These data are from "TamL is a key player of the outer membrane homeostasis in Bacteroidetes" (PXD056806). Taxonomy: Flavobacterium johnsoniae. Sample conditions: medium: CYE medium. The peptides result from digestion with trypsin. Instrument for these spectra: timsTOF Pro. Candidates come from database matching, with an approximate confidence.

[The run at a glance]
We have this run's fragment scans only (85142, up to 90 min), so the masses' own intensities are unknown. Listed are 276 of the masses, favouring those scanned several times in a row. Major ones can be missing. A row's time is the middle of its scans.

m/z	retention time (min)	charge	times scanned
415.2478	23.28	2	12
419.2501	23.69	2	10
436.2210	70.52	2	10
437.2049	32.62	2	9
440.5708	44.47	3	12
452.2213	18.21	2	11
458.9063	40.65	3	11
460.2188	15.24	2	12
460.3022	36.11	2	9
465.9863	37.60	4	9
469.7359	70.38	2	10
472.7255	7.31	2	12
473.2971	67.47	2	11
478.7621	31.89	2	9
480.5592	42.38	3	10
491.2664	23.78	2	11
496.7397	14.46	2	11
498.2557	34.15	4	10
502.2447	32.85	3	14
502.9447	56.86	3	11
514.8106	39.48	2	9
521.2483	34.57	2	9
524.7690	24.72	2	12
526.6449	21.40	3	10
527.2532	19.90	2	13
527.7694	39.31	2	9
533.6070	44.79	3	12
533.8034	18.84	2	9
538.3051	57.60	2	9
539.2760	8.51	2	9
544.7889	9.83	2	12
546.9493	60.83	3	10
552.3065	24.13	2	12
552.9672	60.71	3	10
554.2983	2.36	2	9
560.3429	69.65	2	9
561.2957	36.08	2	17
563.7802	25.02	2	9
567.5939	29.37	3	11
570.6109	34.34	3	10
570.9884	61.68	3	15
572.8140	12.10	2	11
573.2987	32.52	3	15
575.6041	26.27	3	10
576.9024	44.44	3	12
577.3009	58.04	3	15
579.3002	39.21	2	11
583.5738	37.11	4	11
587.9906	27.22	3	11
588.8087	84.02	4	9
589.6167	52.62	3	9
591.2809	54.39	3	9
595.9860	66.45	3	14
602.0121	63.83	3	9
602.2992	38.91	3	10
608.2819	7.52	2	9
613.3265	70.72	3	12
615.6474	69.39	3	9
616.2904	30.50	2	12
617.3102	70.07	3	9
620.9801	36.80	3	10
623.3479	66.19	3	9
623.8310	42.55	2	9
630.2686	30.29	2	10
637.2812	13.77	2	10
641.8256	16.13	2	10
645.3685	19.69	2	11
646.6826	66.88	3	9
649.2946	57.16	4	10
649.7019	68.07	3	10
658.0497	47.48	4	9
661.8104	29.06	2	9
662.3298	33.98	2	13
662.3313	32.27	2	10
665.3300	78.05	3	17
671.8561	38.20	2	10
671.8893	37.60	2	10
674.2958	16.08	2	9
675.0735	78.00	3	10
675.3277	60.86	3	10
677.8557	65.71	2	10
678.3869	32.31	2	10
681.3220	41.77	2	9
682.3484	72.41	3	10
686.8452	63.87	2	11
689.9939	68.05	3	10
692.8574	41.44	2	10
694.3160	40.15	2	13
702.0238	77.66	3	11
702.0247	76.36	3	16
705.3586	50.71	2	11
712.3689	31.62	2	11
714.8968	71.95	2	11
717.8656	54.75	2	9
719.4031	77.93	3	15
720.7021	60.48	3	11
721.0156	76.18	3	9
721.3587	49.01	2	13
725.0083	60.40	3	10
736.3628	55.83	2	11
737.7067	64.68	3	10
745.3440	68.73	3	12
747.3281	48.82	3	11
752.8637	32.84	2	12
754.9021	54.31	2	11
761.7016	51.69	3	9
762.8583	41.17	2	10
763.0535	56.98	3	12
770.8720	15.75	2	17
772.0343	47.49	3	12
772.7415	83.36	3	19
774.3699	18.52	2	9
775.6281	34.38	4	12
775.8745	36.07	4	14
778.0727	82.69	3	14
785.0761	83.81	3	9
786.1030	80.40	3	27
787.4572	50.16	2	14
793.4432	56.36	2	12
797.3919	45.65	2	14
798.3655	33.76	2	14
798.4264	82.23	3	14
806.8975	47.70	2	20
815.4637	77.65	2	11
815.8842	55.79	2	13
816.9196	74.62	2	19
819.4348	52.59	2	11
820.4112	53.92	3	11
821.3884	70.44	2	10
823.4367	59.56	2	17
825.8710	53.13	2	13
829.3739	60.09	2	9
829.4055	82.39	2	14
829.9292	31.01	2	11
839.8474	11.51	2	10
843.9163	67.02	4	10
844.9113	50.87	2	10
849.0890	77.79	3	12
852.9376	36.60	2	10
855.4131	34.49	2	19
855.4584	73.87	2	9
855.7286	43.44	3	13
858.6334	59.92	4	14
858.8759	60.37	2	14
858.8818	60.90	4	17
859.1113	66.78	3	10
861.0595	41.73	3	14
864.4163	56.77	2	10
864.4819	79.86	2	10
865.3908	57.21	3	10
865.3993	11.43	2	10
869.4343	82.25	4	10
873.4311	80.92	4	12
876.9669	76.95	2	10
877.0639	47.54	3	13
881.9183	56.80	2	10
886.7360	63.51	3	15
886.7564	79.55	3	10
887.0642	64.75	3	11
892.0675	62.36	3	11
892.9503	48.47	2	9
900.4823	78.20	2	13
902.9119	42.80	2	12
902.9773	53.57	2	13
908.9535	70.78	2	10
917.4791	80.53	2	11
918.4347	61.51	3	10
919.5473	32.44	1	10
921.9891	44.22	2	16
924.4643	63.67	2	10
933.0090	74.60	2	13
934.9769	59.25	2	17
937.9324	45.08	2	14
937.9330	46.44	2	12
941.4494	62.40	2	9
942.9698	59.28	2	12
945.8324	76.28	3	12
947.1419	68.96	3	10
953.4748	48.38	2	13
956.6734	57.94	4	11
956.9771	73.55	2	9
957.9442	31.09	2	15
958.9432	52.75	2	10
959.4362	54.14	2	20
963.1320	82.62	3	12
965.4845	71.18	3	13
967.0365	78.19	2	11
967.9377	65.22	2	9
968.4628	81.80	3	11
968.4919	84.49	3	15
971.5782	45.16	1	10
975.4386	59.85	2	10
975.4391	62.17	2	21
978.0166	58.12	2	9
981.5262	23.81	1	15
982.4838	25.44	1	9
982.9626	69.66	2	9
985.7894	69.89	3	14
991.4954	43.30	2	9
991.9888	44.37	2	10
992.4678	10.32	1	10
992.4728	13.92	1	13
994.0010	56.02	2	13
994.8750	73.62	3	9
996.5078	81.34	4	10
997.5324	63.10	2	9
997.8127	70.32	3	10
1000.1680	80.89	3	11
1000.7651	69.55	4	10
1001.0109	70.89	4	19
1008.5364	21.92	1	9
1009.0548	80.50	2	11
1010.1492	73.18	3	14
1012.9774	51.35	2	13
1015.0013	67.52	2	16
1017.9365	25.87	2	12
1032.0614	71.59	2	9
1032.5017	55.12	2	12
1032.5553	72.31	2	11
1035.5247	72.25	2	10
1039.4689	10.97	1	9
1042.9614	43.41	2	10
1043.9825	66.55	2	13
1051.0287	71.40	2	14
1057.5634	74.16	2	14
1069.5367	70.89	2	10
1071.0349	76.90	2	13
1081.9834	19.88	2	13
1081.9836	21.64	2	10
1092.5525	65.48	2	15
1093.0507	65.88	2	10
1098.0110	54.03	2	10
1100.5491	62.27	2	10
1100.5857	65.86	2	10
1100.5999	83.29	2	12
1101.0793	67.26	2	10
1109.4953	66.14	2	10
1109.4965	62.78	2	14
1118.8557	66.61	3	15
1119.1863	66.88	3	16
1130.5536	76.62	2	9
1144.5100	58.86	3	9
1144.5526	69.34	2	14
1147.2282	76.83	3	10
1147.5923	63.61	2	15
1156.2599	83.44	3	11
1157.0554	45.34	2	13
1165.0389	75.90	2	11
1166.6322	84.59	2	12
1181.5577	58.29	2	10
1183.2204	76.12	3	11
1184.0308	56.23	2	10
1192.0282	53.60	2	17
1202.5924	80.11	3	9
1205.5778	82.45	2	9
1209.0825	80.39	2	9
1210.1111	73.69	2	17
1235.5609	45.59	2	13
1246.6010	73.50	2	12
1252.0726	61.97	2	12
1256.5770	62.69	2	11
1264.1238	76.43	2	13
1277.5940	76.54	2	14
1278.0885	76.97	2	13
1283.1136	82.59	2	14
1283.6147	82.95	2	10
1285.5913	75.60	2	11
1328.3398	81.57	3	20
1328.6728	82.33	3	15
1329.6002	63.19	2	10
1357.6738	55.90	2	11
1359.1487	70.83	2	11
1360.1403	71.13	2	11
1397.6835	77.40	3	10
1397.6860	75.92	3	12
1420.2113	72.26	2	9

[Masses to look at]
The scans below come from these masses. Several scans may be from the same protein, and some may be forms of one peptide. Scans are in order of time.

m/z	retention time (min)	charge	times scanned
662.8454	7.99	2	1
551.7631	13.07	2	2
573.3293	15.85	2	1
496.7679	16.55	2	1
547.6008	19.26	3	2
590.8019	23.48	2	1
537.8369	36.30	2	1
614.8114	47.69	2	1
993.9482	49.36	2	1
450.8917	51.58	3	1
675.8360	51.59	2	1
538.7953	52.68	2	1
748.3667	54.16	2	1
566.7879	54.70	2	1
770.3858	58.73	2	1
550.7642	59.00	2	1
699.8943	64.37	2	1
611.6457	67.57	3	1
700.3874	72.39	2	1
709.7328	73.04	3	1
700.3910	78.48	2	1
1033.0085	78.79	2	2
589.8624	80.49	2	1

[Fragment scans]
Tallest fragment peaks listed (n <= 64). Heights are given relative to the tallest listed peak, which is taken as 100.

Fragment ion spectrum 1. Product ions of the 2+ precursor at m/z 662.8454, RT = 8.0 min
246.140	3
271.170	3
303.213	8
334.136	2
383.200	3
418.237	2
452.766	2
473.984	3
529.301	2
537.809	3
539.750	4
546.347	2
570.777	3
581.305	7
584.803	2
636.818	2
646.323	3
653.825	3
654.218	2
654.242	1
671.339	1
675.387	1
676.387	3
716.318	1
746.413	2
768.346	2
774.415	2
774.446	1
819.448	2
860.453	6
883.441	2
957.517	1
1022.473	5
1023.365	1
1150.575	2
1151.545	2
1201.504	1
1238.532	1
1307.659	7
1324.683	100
Interpreted peaks: parent+ (1324.683) | y2+ (303.213) | y10++ (581.305) | y7+ (860.453) | b9+ (1022.473) | y9++ (537.809) | y4-NH3+ (529.301) | b3-H2O+ (334.136) | y3+ (418.237) | y6+ (746.413) | b10+ (1150.575) | y5+ (675.387)
ID: YSTINAEKDKR
Confidence: 0.99
From: Uncharacterized protein (Fjoh_1765, A5FJ27)

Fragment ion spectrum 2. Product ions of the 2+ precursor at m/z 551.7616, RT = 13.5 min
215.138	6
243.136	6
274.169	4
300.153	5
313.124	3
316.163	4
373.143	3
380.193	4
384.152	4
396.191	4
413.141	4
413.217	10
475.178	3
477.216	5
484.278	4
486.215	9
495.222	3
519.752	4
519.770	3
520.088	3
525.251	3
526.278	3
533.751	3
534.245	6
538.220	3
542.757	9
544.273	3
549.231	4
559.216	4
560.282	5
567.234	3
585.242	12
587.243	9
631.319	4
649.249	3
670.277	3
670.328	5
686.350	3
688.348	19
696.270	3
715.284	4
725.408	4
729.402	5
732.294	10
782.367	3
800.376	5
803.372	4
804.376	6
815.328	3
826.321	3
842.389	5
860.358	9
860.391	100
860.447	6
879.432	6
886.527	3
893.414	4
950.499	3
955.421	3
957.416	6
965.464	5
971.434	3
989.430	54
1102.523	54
Interpreted peaks: y8+ (860.391) | parent+ (1102.523) | y9+ (989.430) | y6+ (688.348) | y3+ (413.217) | y9-H2O++ (486.215) | parent-H2O++ (542.757) | b2+ (243.136) | a2+ (215.138) | y4+ (560.282) | b3+ (300.153) | y6-H2O+ (670.328) | y8-H2O+ (842.389) | y5++ (316.163) | y3-NH3+ (396.191) | y7+ (803.372) | y5+ (631.319) | y9++ (495.222) | y9-H2O+ (971.434)
ID: LEGDGAFHEK
Confidence: 0.99
From: ATP-dependent RNA helicase RhlE (SAMN05444388_105196, A0A1M5P2R2)

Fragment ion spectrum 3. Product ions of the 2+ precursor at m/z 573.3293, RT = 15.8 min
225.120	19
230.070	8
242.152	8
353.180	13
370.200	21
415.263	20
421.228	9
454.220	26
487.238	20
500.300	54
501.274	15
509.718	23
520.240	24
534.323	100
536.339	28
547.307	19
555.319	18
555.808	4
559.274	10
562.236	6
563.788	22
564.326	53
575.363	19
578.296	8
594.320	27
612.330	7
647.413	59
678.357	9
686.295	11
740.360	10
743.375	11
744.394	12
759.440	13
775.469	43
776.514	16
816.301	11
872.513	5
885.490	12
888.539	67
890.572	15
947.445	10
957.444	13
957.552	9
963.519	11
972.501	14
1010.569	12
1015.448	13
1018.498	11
Interpreted peaks: y5+ (534.323) | y8+ (888.539) | y6+ (647.413) | y9-NH3++ (500.300) | parent-H2O++ (564.326) | y7+ (775.469) | b5-H2O+ (594.320) | y4-H2O+ (415.263) | b3-H2O+ (353.180) | b5+ (612.330)
ID: EQLQLTGTKK
Confidence: 0.90
From: (2Fe-2S)-binding domain protein (Fjoh_4202, A5FC66)

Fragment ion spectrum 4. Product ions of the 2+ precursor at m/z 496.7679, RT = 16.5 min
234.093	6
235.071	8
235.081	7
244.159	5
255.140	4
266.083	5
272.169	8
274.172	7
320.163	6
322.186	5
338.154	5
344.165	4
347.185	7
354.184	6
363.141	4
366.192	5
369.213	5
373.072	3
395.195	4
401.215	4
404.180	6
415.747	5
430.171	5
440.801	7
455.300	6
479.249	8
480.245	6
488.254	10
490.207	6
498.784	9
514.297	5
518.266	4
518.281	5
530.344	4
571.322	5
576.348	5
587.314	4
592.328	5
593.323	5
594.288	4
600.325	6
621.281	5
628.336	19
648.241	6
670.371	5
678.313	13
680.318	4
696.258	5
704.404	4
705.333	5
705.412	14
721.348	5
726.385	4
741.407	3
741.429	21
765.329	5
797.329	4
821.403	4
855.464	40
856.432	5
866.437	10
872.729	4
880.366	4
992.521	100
Interpreted peaks: parent+ (992.521) | y7+ (855.464) | y6+ (741.429) | y5+ (628.336) | parent-NH3++ (488.254) | y2+ (272.169) | b2-NH3+ (235.081) | b3-H2O+ (347.185) | b5+ (592.328) | b6+ (721.348) | y4+ (514.297) | y3+ (401.215)
ID: HNLNIEPR
Confidence: 0.99
From: (2Fe-2S)-binding domain protein (Fjoh_4202, A5FC66)

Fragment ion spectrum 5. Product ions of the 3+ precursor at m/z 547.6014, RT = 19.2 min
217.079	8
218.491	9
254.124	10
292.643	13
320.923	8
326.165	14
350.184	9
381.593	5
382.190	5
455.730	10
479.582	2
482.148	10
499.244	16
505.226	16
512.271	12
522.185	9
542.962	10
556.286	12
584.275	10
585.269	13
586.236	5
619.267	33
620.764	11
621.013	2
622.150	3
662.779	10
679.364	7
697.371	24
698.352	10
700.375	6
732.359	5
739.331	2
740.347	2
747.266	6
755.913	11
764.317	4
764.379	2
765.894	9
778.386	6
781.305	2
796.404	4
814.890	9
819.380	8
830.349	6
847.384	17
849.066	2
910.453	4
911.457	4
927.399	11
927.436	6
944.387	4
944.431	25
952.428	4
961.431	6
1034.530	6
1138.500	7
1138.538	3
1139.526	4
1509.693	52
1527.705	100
Interpreted peaks: y14+ (1527.705) | y14-H2O+ (1509.693) | y5+ (619.267) | y8+ (944.431) | b7+ (697.371) | y7+ (847.384) | y4+ (505.226) | y8-NH3+ (927.399) | y11-NH3++ (620.764) | b7-H2O+ (679.364) | y7-NH3+ (830.349) | y6+ (732.359) | b14-NH3++ (739.331)
ID: IGGRPSEPDLNDNEK
Confidence: 0.90
From: Uncharacterized protein (Fjoh_1765, A5FJ27)

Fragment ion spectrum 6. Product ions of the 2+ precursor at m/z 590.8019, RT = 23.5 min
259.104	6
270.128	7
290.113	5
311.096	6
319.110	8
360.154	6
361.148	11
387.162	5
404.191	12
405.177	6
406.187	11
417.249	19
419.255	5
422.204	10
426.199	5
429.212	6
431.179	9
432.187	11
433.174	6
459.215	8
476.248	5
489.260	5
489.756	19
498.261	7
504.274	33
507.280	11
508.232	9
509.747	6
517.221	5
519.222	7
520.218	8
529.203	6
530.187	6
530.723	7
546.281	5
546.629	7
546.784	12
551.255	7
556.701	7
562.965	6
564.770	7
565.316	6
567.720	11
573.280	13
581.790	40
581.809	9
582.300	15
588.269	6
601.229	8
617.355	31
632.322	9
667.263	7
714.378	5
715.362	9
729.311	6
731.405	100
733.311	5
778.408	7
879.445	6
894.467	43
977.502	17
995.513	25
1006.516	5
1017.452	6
Interpreted peaks: y7+ (731.405) | y8+ (894.467) | parent-H2O++ (581.790) | y5+ (504.274) | y6+ (617.355) | y9+ (995.513) | y4+ (417.249) | y9-H2O+ (977.502) | b4-H2O+ (432.187) | y9++ (498.261) | int(SGN) (259.104) | b4-NH3+ (433.174) | b10-NH3+ (1017.452) | y10-H2O++ (546.281) | y9-H2O++ (489.260) | y7-NH3+ (714.378)
ID: ANTYNLSGNVK
Confidence: 0.99
From: Uncharacterized protein (Fjoh_1765, A5FJ27)

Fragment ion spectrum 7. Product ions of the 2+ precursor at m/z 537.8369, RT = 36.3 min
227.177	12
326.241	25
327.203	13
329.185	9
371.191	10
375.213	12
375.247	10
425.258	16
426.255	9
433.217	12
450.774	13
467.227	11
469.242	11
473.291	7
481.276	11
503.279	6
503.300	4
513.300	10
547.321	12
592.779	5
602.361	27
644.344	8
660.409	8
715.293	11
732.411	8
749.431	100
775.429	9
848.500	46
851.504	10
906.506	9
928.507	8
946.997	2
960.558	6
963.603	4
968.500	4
Interpreted peaks: y6+ (749.431) | y7+ (848.500) | y5+ (602.361) | b3+ (326.241) | b2+ (227.177) | y6++ (375.213) | y6-NH3+ (732.411) | y4+ (503.300)
ID: ILVFVNNKK
Confidence: 0.99
From: ATP-dependent RNA helicase RhlE (SAMN05444388_105196, A0A1M5P2R2)

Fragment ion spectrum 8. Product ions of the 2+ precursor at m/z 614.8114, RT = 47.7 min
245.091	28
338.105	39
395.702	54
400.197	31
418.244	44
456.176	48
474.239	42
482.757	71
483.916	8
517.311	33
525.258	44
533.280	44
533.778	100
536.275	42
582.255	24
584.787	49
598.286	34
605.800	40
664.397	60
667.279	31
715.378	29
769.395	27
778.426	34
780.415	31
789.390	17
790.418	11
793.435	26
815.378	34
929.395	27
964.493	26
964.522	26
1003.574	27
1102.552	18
Interpreted peaks: y7++ (482.757) | y3+ (418.244) | y8++ (533.280) | y7-NH3++ (474.239) | parent-H2O++ (605.800) | y6+ (778.426) | y4+ (517.311)
ID: YTWNFVDRK
Confidence: 0.99
From: Uncharacterized protein (Fjoh_1765, A5FJ27)

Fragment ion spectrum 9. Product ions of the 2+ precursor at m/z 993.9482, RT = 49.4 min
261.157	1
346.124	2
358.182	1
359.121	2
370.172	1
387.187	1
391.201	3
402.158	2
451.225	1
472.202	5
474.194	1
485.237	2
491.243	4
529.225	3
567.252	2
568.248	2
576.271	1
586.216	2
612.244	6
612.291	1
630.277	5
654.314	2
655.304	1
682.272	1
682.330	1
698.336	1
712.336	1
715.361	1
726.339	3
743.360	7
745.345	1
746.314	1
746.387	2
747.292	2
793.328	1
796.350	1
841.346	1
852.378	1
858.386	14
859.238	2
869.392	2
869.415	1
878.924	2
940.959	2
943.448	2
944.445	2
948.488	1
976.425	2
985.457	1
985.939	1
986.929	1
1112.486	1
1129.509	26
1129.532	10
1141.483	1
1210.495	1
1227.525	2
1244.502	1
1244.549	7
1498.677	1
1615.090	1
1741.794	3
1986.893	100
Interpreted peaks: parent+ (1986.893) | y9+ (1129.509) | b8+ (858.386) | b7+ (743.360) | y10+ (1244.549) | b6+ (630.277) | b4+ (472.202) | y4+ (491.243) | b5+ (529.225) | b7-NH3+ (726.339) | int(DQD) (359.121) | y5+ (654.314) | y7+ (869.392) | y10-NH3+ (1227.525) | y2+ (261.157) | b8-NH3+ (841.346) | a7+ (715.361) | y7-NH3+ (852.378) | y9-NH3+ (1112.486) | int(DGTL) (387.187) | y13-NH3+ (1498.677)
ID: LDQDGTLDPYSQYTENK
Confidence: 0.99
From: Uncharacterized protein (Fjoh_1765, A5FJ27)

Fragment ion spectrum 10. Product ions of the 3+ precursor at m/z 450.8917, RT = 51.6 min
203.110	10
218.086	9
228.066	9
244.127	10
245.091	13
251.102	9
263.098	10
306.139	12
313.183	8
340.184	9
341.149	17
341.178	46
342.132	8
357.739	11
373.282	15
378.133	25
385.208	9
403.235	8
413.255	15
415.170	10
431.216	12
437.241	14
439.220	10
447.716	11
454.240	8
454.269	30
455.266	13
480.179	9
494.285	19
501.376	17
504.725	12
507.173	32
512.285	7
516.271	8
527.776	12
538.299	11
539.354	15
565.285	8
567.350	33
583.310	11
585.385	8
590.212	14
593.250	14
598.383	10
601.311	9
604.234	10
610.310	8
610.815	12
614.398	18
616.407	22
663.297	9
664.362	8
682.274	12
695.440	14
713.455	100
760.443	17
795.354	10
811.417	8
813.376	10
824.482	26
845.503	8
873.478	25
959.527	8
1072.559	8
Interpreted peaks: y6+ (713.455) | int(PDKIL) (567.350) | int(FDDE) (507.173) | int(PDKI) (454.269) | y7-H2O+ (824.482) | int(FDD) (378.133) | y5+ (616.407) | y4+ (501.376) | y3+ (373.282) | y6-H2O+ (695.440) | y9-H2O++ (527.776) | y10++ 13C (610.815) | y5-H2O+ (598.383) | y10-H2O++ (601.311) | y10++ (610.310) | int(DEP) (342.132) | y9+ (1072.559)
ID: MFDDEPDKILK
Confidence: 0.99
From: Uncharacterized protein (Fjoh_1765, A5FJ27)

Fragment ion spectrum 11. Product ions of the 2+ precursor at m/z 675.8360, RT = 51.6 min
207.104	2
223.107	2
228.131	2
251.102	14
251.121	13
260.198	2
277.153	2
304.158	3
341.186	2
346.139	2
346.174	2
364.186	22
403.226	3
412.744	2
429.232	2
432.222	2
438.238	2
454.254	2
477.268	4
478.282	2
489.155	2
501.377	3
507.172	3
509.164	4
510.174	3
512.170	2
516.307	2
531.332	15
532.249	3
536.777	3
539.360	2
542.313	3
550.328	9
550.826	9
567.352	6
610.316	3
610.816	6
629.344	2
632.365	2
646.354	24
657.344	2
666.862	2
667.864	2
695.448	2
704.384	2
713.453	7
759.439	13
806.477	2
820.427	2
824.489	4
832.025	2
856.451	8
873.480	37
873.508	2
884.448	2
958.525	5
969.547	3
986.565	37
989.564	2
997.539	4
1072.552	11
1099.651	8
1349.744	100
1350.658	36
The same neutral mass as scan 10, at another charge and at about the same time. The peaks in common include scan 10's y4+, y6+, y9+ and y10++.
Interpreted peaks: parent+ (1350.658) | a2+ (251.121) | y9+ (1072.552) | y6+ (713.453) | b4+ (509.164) | y7-H2O+ (824.489) | y10++ (610.316) | y4+ (501.377) | y9++ (536.777) | y6-H2O+ (695.448) | y2+ (260.198) | y7-H2O++ (412.744)
ID: MFDDEPDKILK
Confidence: 0.90
From: Uncharacterized protein (Fjoh_1765, A5FJ27)
Likely co-fragmented peptide: SYIINIDKVER, 2+, precursor 675.37. Ions: b2+ (251.102) | b3+ (364.186) | b4+ (477.268) | y5+ (646.354) | y6+ (759.439) | y7+ (873.480) | y8+ (986.565) | y9+ (1099.651)

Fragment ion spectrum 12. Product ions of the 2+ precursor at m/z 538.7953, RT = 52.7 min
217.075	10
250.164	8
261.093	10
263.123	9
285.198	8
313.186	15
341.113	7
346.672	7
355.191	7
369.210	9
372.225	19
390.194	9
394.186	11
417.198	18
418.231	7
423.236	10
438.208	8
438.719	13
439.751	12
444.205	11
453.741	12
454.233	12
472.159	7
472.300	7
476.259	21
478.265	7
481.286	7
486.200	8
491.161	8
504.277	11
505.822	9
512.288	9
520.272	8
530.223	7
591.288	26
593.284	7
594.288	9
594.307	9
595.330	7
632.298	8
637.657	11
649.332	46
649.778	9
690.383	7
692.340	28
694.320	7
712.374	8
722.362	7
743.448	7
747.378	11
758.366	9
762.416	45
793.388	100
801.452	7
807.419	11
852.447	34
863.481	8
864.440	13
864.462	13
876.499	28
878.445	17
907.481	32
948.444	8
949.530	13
Interpreted peaks: y7+ (793.388) | y6+ (692.340) | y5+ (591.288) | y4+ (476.259) | int(TTDV) (417.198) | y8++ (453.741) | y6++ (346.672)
ID: GLITTDVMAR
Confidence: 0.85
From: ATP-dependent RNA helicase RhlE (SAMN05444388_105196, A0A1M5P2R2)

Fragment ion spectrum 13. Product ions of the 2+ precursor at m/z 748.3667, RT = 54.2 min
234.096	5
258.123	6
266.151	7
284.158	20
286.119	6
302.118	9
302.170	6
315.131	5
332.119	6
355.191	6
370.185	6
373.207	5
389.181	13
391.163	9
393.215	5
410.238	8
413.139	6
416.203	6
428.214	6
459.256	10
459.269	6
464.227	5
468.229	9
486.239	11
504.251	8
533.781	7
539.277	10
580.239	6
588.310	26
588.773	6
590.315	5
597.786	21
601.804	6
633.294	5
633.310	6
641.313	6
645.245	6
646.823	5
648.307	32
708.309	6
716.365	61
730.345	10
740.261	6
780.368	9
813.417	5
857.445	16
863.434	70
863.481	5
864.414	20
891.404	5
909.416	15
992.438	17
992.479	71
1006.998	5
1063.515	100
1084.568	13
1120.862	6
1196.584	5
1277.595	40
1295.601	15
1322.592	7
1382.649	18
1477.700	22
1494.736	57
Interpreted peaks: y9+ (1063.515) | y8+ (992.479) | y7+ (863.434) | y6+ (716.365) | y11-H2O+ (1277.595) | y11++ (648.307) | y5+ (588.310) | y10++ (597.786) | b3-H2O+ (284.158) | y12+ (1382.649) | y11+ (1295.601) | b5-H2O+ (486.239) | int(STMA) (391.163) | b7+ (780.368) | b5+ (504.251) | y4+ (459.269) | b3+ (302.170) | y10-H2O++ (588.773) | b6+ (633.294) | b8-NH3+ (891.404) | int(QEG) (315.131)
ID: LSTMAEFQEGNLR
Confidence: 0.99
From: ATP-dependent RNA helicase RhlE (SAMN05444388_105196, A0A1M5P2R2)

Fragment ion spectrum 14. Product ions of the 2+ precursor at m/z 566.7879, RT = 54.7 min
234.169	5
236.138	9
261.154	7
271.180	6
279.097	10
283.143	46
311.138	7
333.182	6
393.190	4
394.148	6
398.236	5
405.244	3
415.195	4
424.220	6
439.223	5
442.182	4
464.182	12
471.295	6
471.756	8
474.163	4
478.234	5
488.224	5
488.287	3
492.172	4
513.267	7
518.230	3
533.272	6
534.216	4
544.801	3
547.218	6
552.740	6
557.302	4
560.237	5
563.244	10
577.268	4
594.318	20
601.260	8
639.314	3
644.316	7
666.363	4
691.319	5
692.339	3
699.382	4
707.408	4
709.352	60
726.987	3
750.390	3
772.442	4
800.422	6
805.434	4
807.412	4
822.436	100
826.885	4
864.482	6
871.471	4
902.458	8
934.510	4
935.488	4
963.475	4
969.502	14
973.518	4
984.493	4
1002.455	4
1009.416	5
Interpreted peaks: y7+ (822.436) | y6+ (709.352) | a2+ (283.143) | y5+ (594.318) | y8+ (969.502) | int(DY) (279.097) | b2+ (311.138) | b3+ (424.220)
ID: YFIDYNAVK
Confidence: 0.99
From: Uncharacterized protein (Fjoh_1765, A5FJ27)

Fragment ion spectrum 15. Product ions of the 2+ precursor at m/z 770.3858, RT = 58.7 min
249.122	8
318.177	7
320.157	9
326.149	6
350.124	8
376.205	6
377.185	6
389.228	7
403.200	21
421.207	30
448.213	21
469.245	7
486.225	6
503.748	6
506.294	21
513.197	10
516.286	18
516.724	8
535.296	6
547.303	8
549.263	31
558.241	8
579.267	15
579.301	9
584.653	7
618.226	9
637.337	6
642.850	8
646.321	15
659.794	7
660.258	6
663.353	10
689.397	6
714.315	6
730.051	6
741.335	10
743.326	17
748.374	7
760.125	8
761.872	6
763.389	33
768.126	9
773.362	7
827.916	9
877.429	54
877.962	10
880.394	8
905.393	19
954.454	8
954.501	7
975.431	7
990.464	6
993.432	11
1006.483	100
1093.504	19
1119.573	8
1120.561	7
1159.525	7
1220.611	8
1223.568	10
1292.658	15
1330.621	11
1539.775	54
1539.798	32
Interpreted peaks: y9+ (1006.483) | y7+ (763.389) | y5+ (549.263) | b4+ (421.207) | b4-H2O+ (403.200) | y4+ (448.213) | b5-H2O+ (516.286) | y12++ (646.321) | b3+ (320.157) | y10+ (1119.573) | y11+ (1220.611) | b2+ (249.122) | y9++ (503.748) | parent-NH3++ (761.872)
ID: TFATIQDTITGDTR
Confidence: 0.99
From: Uncharacterized protein (Fjoh_1765, A5FJ27)

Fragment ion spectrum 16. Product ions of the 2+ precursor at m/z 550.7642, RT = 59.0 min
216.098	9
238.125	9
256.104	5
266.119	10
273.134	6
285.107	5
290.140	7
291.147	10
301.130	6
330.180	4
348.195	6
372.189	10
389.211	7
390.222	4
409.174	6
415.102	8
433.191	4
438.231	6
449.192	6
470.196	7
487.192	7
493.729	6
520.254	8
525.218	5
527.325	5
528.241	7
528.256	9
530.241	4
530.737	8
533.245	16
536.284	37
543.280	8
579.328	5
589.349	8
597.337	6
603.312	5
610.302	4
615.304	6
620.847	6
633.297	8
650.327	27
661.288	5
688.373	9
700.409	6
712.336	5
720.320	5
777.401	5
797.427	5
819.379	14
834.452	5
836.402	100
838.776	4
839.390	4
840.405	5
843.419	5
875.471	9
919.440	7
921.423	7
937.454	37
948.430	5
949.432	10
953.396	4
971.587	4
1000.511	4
Interpreted peaks: y6+ (836.402) | y7+ (937.454) | y4+ (536.284) | y5+ (650.327) | y6-NH3+ (819.379) | y3-NH3+ (372.189) | y5-NH3+ (633.297) | y3+ (389.211) | y7-H2O+ (919.440) | int(WN) (301.130) | int(WN-CO) (273.134) | b3-H2O+ (433.191)
ID: YTWNFVDR
Confidence: 0.99
From: Uncharacterized protein (Fjoh_1765, A5FJ27)

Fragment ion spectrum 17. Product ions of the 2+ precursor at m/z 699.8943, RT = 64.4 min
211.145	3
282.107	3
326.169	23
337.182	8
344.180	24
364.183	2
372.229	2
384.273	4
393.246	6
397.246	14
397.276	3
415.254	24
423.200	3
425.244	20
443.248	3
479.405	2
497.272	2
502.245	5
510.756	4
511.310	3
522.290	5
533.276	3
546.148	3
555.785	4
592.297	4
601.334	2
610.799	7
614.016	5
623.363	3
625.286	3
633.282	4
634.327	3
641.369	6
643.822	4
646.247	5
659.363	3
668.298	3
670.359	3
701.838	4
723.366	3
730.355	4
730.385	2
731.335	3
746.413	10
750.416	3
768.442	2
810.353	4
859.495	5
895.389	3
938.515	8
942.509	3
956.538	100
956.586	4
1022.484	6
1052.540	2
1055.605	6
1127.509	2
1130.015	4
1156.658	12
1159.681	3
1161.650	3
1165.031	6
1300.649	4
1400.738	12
Interpreted peaks: y9+ (956.538) | b3+ (344.180) | a4+ (415.254) | b3-H2O+ (326.169) | b4-H2O+ (425.244) | int(VPLS) (397.246) | y11+ (1156.658) | y7+ (746.413) | y9-H2O+ (938.515) | y10+ (1055.605) | y6-H2O+ (641.369) | b5-H2O+ (522.290) | y8+ (859.495) | b4+ (443.248) | int(PL) (211.145) | y6+ (659.363)
ID: LETVPLSIEVNGK
Confidence: 0.99
From: (2Fe-2S)-binding domain protein (Fjoh_4202, A5FC66)

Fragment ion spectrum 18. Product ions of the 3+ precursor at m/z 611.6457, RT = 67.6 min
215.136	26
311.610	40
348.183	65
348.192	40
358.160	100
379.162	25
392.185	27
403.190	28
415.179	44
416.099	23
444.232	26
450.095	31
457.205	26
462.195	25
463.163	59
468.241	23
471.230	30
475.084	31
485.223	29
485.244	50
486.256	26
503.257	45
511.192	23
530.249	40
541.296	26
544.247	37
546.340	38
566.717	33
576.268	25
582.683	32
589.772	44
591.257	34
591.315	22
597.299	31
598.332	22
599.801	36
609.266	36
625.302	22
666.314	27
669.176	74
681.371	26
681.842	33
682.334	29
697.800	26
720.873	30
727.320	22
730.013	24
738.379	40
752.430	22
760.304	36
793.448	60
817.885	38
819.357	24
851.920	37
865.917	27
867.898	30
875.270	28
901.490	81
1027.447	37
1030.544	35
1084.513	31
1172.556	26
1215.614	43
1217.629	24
Interpreted peaks: b3+ (358.160) | y8+ (901.490) | y4+ (485.244) | y11+ (1215.614) | y13++ (738.379) | y3+ (348.192) | y15-NH3++ (851.920) | y11-NH3++ (599.801) | y12++ (681.842) | int(FEGQ) (462.195) | y5+ (598.332)
ID: IDELFEGQFGVIHSNK
Confidence: 0.90
From: ATP-dependent RNA helicase RhlE (SAMN05444388_105196, A0A1M5P2R2)

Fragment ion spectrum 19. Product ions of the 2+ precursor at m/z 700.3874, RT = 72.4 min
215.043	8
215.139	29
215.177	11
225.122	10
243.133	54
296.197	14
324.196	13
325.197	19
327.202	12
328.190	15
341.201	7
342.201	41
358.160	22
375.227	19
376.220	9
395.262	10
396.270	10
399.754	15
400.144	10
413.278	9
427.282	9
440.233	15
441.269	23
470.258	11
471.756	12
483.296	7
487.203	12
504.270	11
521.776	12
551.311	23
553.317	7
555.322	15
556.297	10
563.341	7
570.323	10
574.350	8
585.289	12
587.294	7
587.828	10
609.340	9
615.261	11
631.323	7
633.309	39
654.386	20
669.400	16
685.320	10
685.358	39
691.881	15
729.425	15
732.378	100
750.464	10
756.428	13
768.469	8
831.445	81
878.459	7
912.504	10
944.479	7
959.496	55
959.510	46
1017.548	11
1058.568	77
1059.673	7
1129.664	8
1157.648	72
Interpreted peaks: y6+ (732.378) | y7+ (831.445) | y9+ (1058.568) | y10+ (1157.648) | b2+ (243.133) | y8+ (959.510) | b3+ (342.201) | y5+ (633.309) | a2+ (215.139) | b5-H2O+ (551.311) | b4+ (441.269) | int(VEE) (358.160) | y3+ (375.227) | parent-NH3++ (691.881) | b3-H2O+ (324.196) | int(EEVE) (487.203) | int(VVQ) (327.202) | y4+ (504.270) | y10-H2O++ (570.323) | b2-H2O+ (225.122) | a4+ (413.278)
ID: ELVVQVVEEVEK
Confidence: 0.99
From: ATP-dependent RNA helicase RhlE (SAMN05444388_105196, A0A1M5P2R2)

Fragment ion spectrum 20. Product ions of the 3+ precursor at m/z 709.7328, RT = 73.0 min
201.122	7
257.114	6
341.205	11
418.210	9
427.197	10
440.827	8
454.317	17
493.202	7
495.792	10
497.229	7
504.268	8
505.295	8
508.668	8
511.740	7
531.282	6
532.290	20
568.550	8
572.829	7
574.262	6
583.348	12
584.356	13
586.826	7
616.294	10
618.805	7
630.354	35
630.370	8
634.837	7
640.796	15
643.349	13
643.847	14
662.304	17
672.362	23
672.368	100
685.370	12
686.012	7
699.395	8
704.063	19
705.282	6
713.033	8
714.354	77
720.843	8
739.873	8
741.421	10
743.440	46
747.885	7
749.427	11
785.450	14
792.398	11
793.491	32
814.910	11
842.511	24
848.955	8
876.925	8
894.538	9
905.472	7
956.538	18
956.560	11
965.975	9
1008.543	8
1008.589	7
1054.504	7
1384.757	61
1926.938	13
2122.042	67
Interpreted peaks: b12+ (1384.757) | y6+ (743.440) | y5+ (630.354) | b7+ (793.491) | y7+ (842.511) | parent-NH3+++ (704.063) | b4+ (454.317) | b11++ 13C (643.847) | b11++ (643.349) | b5+ (583.348) | b13++ (749.427) | y8+ (956.560) | b9-H2O++ (495.792) | b8+ (894.538) | y3+ (418.210) | int(TNYN) (493.202) | b11-NH3++ (634.837) | b9+ (1008.589) | y4+ (531.282)
ID: RVVVEPLTNYNVLVLDQR
Confidence: 0.99
From: Uncharacterized protein (Fjoh_1765, A5FJ27)

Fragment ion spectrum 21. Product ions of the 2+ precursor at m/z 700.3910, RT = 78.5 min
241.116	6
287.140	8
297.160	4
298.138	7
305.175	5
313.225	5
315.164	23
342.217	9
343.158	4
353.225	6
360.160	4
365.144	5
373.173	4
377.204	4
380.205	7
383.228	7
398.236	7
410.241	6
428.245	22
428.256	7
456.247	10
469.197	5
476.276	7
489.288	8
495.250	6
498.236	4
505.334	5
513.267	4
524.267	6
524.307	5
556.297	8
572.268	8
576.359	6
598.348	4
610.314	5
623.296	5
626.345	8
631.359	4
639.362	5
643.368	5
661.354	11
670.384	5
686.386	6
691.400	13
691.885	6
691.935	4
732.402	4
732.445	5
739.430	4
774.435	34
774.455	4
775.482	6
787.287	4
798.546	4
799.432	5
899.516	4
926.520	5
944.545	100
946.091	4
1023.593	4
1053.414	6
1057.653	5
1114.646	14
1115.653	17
Interpreted peaks: y9+ (944.545) | y7+ (774.435) | y11+ 13C (1115.653) | y11+ (1114.646) | parent-H2O++ (691.400) | y6+ (661.354) | b5+ (456.247) | b7+ (626.345) | y4+ (476.276) | b6-H2O+ (495.250) | parent-NH3++ (691.885) | y9-H2O+ (926.520) | b4+ (343.158) | b8+ (739.430) | y3+ (377.204) | b6+ (513.267) | b11+ (1023.593)
ID: N[Deamidated]GLGIGILNAVTEK
Confidence: 0.95
From: Uncharacterized protein (Fjoh_1765, A5FJ27)

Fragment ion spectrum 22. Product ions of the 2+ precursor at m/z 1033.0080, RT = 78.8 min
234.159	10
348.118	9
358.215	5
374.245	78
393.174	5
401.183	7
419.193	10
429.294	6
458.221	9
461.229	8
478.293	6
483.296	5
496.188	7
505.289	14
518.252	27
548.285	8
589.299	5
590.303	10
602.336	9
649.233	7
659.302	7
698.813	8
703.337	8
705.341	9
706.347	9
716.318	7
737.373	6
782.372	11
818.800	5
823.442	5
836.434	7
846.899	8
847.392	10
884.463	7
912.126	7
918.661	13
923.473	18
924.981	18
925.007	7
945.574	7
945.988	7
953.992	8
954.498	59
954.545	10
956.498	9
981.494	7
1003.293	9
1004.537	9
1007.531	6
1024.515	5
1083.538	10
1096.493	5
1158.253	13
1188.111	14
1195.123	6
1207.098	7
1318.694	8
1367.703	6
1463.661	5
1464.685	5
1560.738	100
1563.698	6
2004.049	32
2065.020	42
Interpreted peaks: y14+ (1560.738) | b3+ (374.245) | parent+ (2065.020) | y5+ (518.252) | b8+ (923.473) | b4+ (505.289) | int(PYAS) (419.193) | b5+ (602.336) | y7+ (703.337) | y4+ (461.229) | b7+ (836.434) | y6+ (589.299) | parent-NH3++ (1024.515) | y13+ (1463.661)
ID: LFLMPYASYYLNAGEGQK
Confidence: 0.99
From: Uncharacterized protein (Fjoh_1765, A5FJ27)

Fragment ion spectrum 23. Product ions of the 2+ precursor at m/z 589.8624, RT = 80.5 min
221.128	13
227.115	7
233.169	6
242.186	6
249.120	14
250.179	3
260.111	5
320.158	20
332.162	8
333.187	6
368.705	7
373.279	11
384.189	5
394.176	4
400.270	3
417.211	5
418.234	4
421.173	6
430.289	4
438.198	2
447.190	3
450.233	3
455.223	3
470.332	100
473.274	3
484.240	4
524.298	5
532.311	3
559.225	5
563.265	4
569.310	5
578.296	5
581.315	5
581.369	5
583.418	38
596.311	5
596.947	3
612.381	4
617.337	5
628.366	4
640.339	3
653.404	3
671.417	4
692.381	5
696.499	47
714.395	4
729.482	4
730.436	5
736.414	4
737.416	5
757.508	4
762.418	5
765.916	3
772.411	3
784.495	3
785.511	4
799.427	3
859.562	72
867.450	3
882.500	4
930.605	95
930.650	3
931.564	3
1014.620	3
Interpreted peaks: y4+ (470.332) | y8+ (930.605) | y7+ (859.562) | y6+ (696.499) | y5+ (583.418) | b3+ (320.158) | b2+ (249.120) | a2+ (221.128) | y3+ (373.279) | y2-H2O+ (242.186) | b5-H2O+ (578.296) | b5+ (596.311) | y7++ (430.289) | b9-H2O+ (1014.620)
ID: TFAYLLPLLK
Confidence: 0.99
From: ATP-dependent RNA helicase RhlE (SAMN05444388_105196, A0A1M5P2R2)

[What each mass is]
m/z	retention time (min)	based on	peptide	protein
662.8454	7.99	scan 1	YSTINAEKDKR	Uncharacterized protein (A5FJ27)
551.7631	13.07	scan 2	LEGDGAFHEK	ATP-dependent RNA helicase RhlE (A0A1M5P2R2)
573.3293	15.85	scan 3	EQLQLTGTKK	(2Fe-2S)-binding domain protein (A5FC66)
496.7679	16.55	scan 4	HNLNIEPR	(2Fe-2S)-binding domain protein (A5FC66)
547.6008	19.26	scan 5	IGGRPSEPDLNDNEK	Uncharacterized protein (A5FJ27)
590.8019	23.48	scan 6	ANTYNLSGNVK	Uncharacterized protein (A5FJ27)
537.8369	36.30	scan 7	ILVFVNNKK	ATP-dependent RNA helicase RhlE (A0A1M5P2R2)
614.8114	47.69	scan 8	YTWNFVDRK	Uncharacterized protein (A5FJ27)
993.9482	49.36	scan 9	LDQDGTLDPYSQYTENK	Uncharacterized protein (A5FJ27)
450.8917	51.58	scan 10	MFDDEPDKILK	Uncharacterized protein (A5FJ27)
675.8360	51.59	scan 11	MFDDEPDKILK	Uncharacterized protein (A5FJ27)
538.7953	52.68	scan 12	GLITTDVMAR	ATP-dependent RNA helicase RhlE (A0A1M5P2R2)
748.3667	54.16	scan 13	LSTMAEFQEGNLR	ATP-dependent RNA helicase RhlE (A0A1M5P2R2)
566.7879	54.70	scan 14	YFIDYNAVK	Uncharacterized protein (A5FJ27)
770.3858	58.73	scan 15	TFATIQDTITGDTR	Uncharacterized protein (A5FJ27)
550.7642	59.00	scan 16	YTWNFVDR	Uncharacterized protein (A5FJ27)
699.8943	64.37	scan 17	LETVPLSIEVNGK	(2Fe-2S)-binding domain protein (A5FC66)
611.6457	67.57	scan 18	IDELFEGQFGVIHSNK	ATP-dependent RNA helicase RhlE (A0A1M5P2R2)
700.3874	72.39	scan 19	ELVVQVVEEVEK	ATP-dependent RNA helicase RhlE (A0A1M5P2R2)
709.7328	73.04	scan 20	RVVVEPLTNYNVLVLDQR	Uncharacterized protein (A5FJ27)
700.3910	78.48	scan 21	N[Deamidated]GLGIGILNAVTEK	Uncharacterized protein (A5FJ27)
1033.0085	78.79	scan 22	LFLMPYASYYLNAGEGQK	Uncharacterized protein (A5FJ27)
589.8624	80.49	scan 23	TFAYLLPLLK	ATP-dependent RNA helicase RhlE (A0A1M5P2R2)

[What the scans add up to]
- Scans 1, 5, 6, 8, 9, 10, 11, 14, 15, 16, 20, 21 and 22: 12 peptides of Uncharacterized protein (Fjoh_1765, A5FJ27). These scans cover residues 86-96, 200-208, 231-248, 321-335, 357-402, 438-459, 712-728 and 793-801 of its 808 residues.
- Scans 2, 7, 12, 13, 18, 19 and 23: 7 peptides of ATP-dependent RNA helicase RhlE (SAMN05444388_105196, A0A1M5P2R2). These scans cover residues 53-62, 82-93, 246-254, 263-278, 284-306 and 401-410 of its 450 residues.
- Scans 3, 4 and 17: 3 peptides of (2Fe-2S)-binding domain protein (Fjoh_4202, A5FC66). These scans cover residues 83-95, 97-104 and 113-122 of its 240 residues.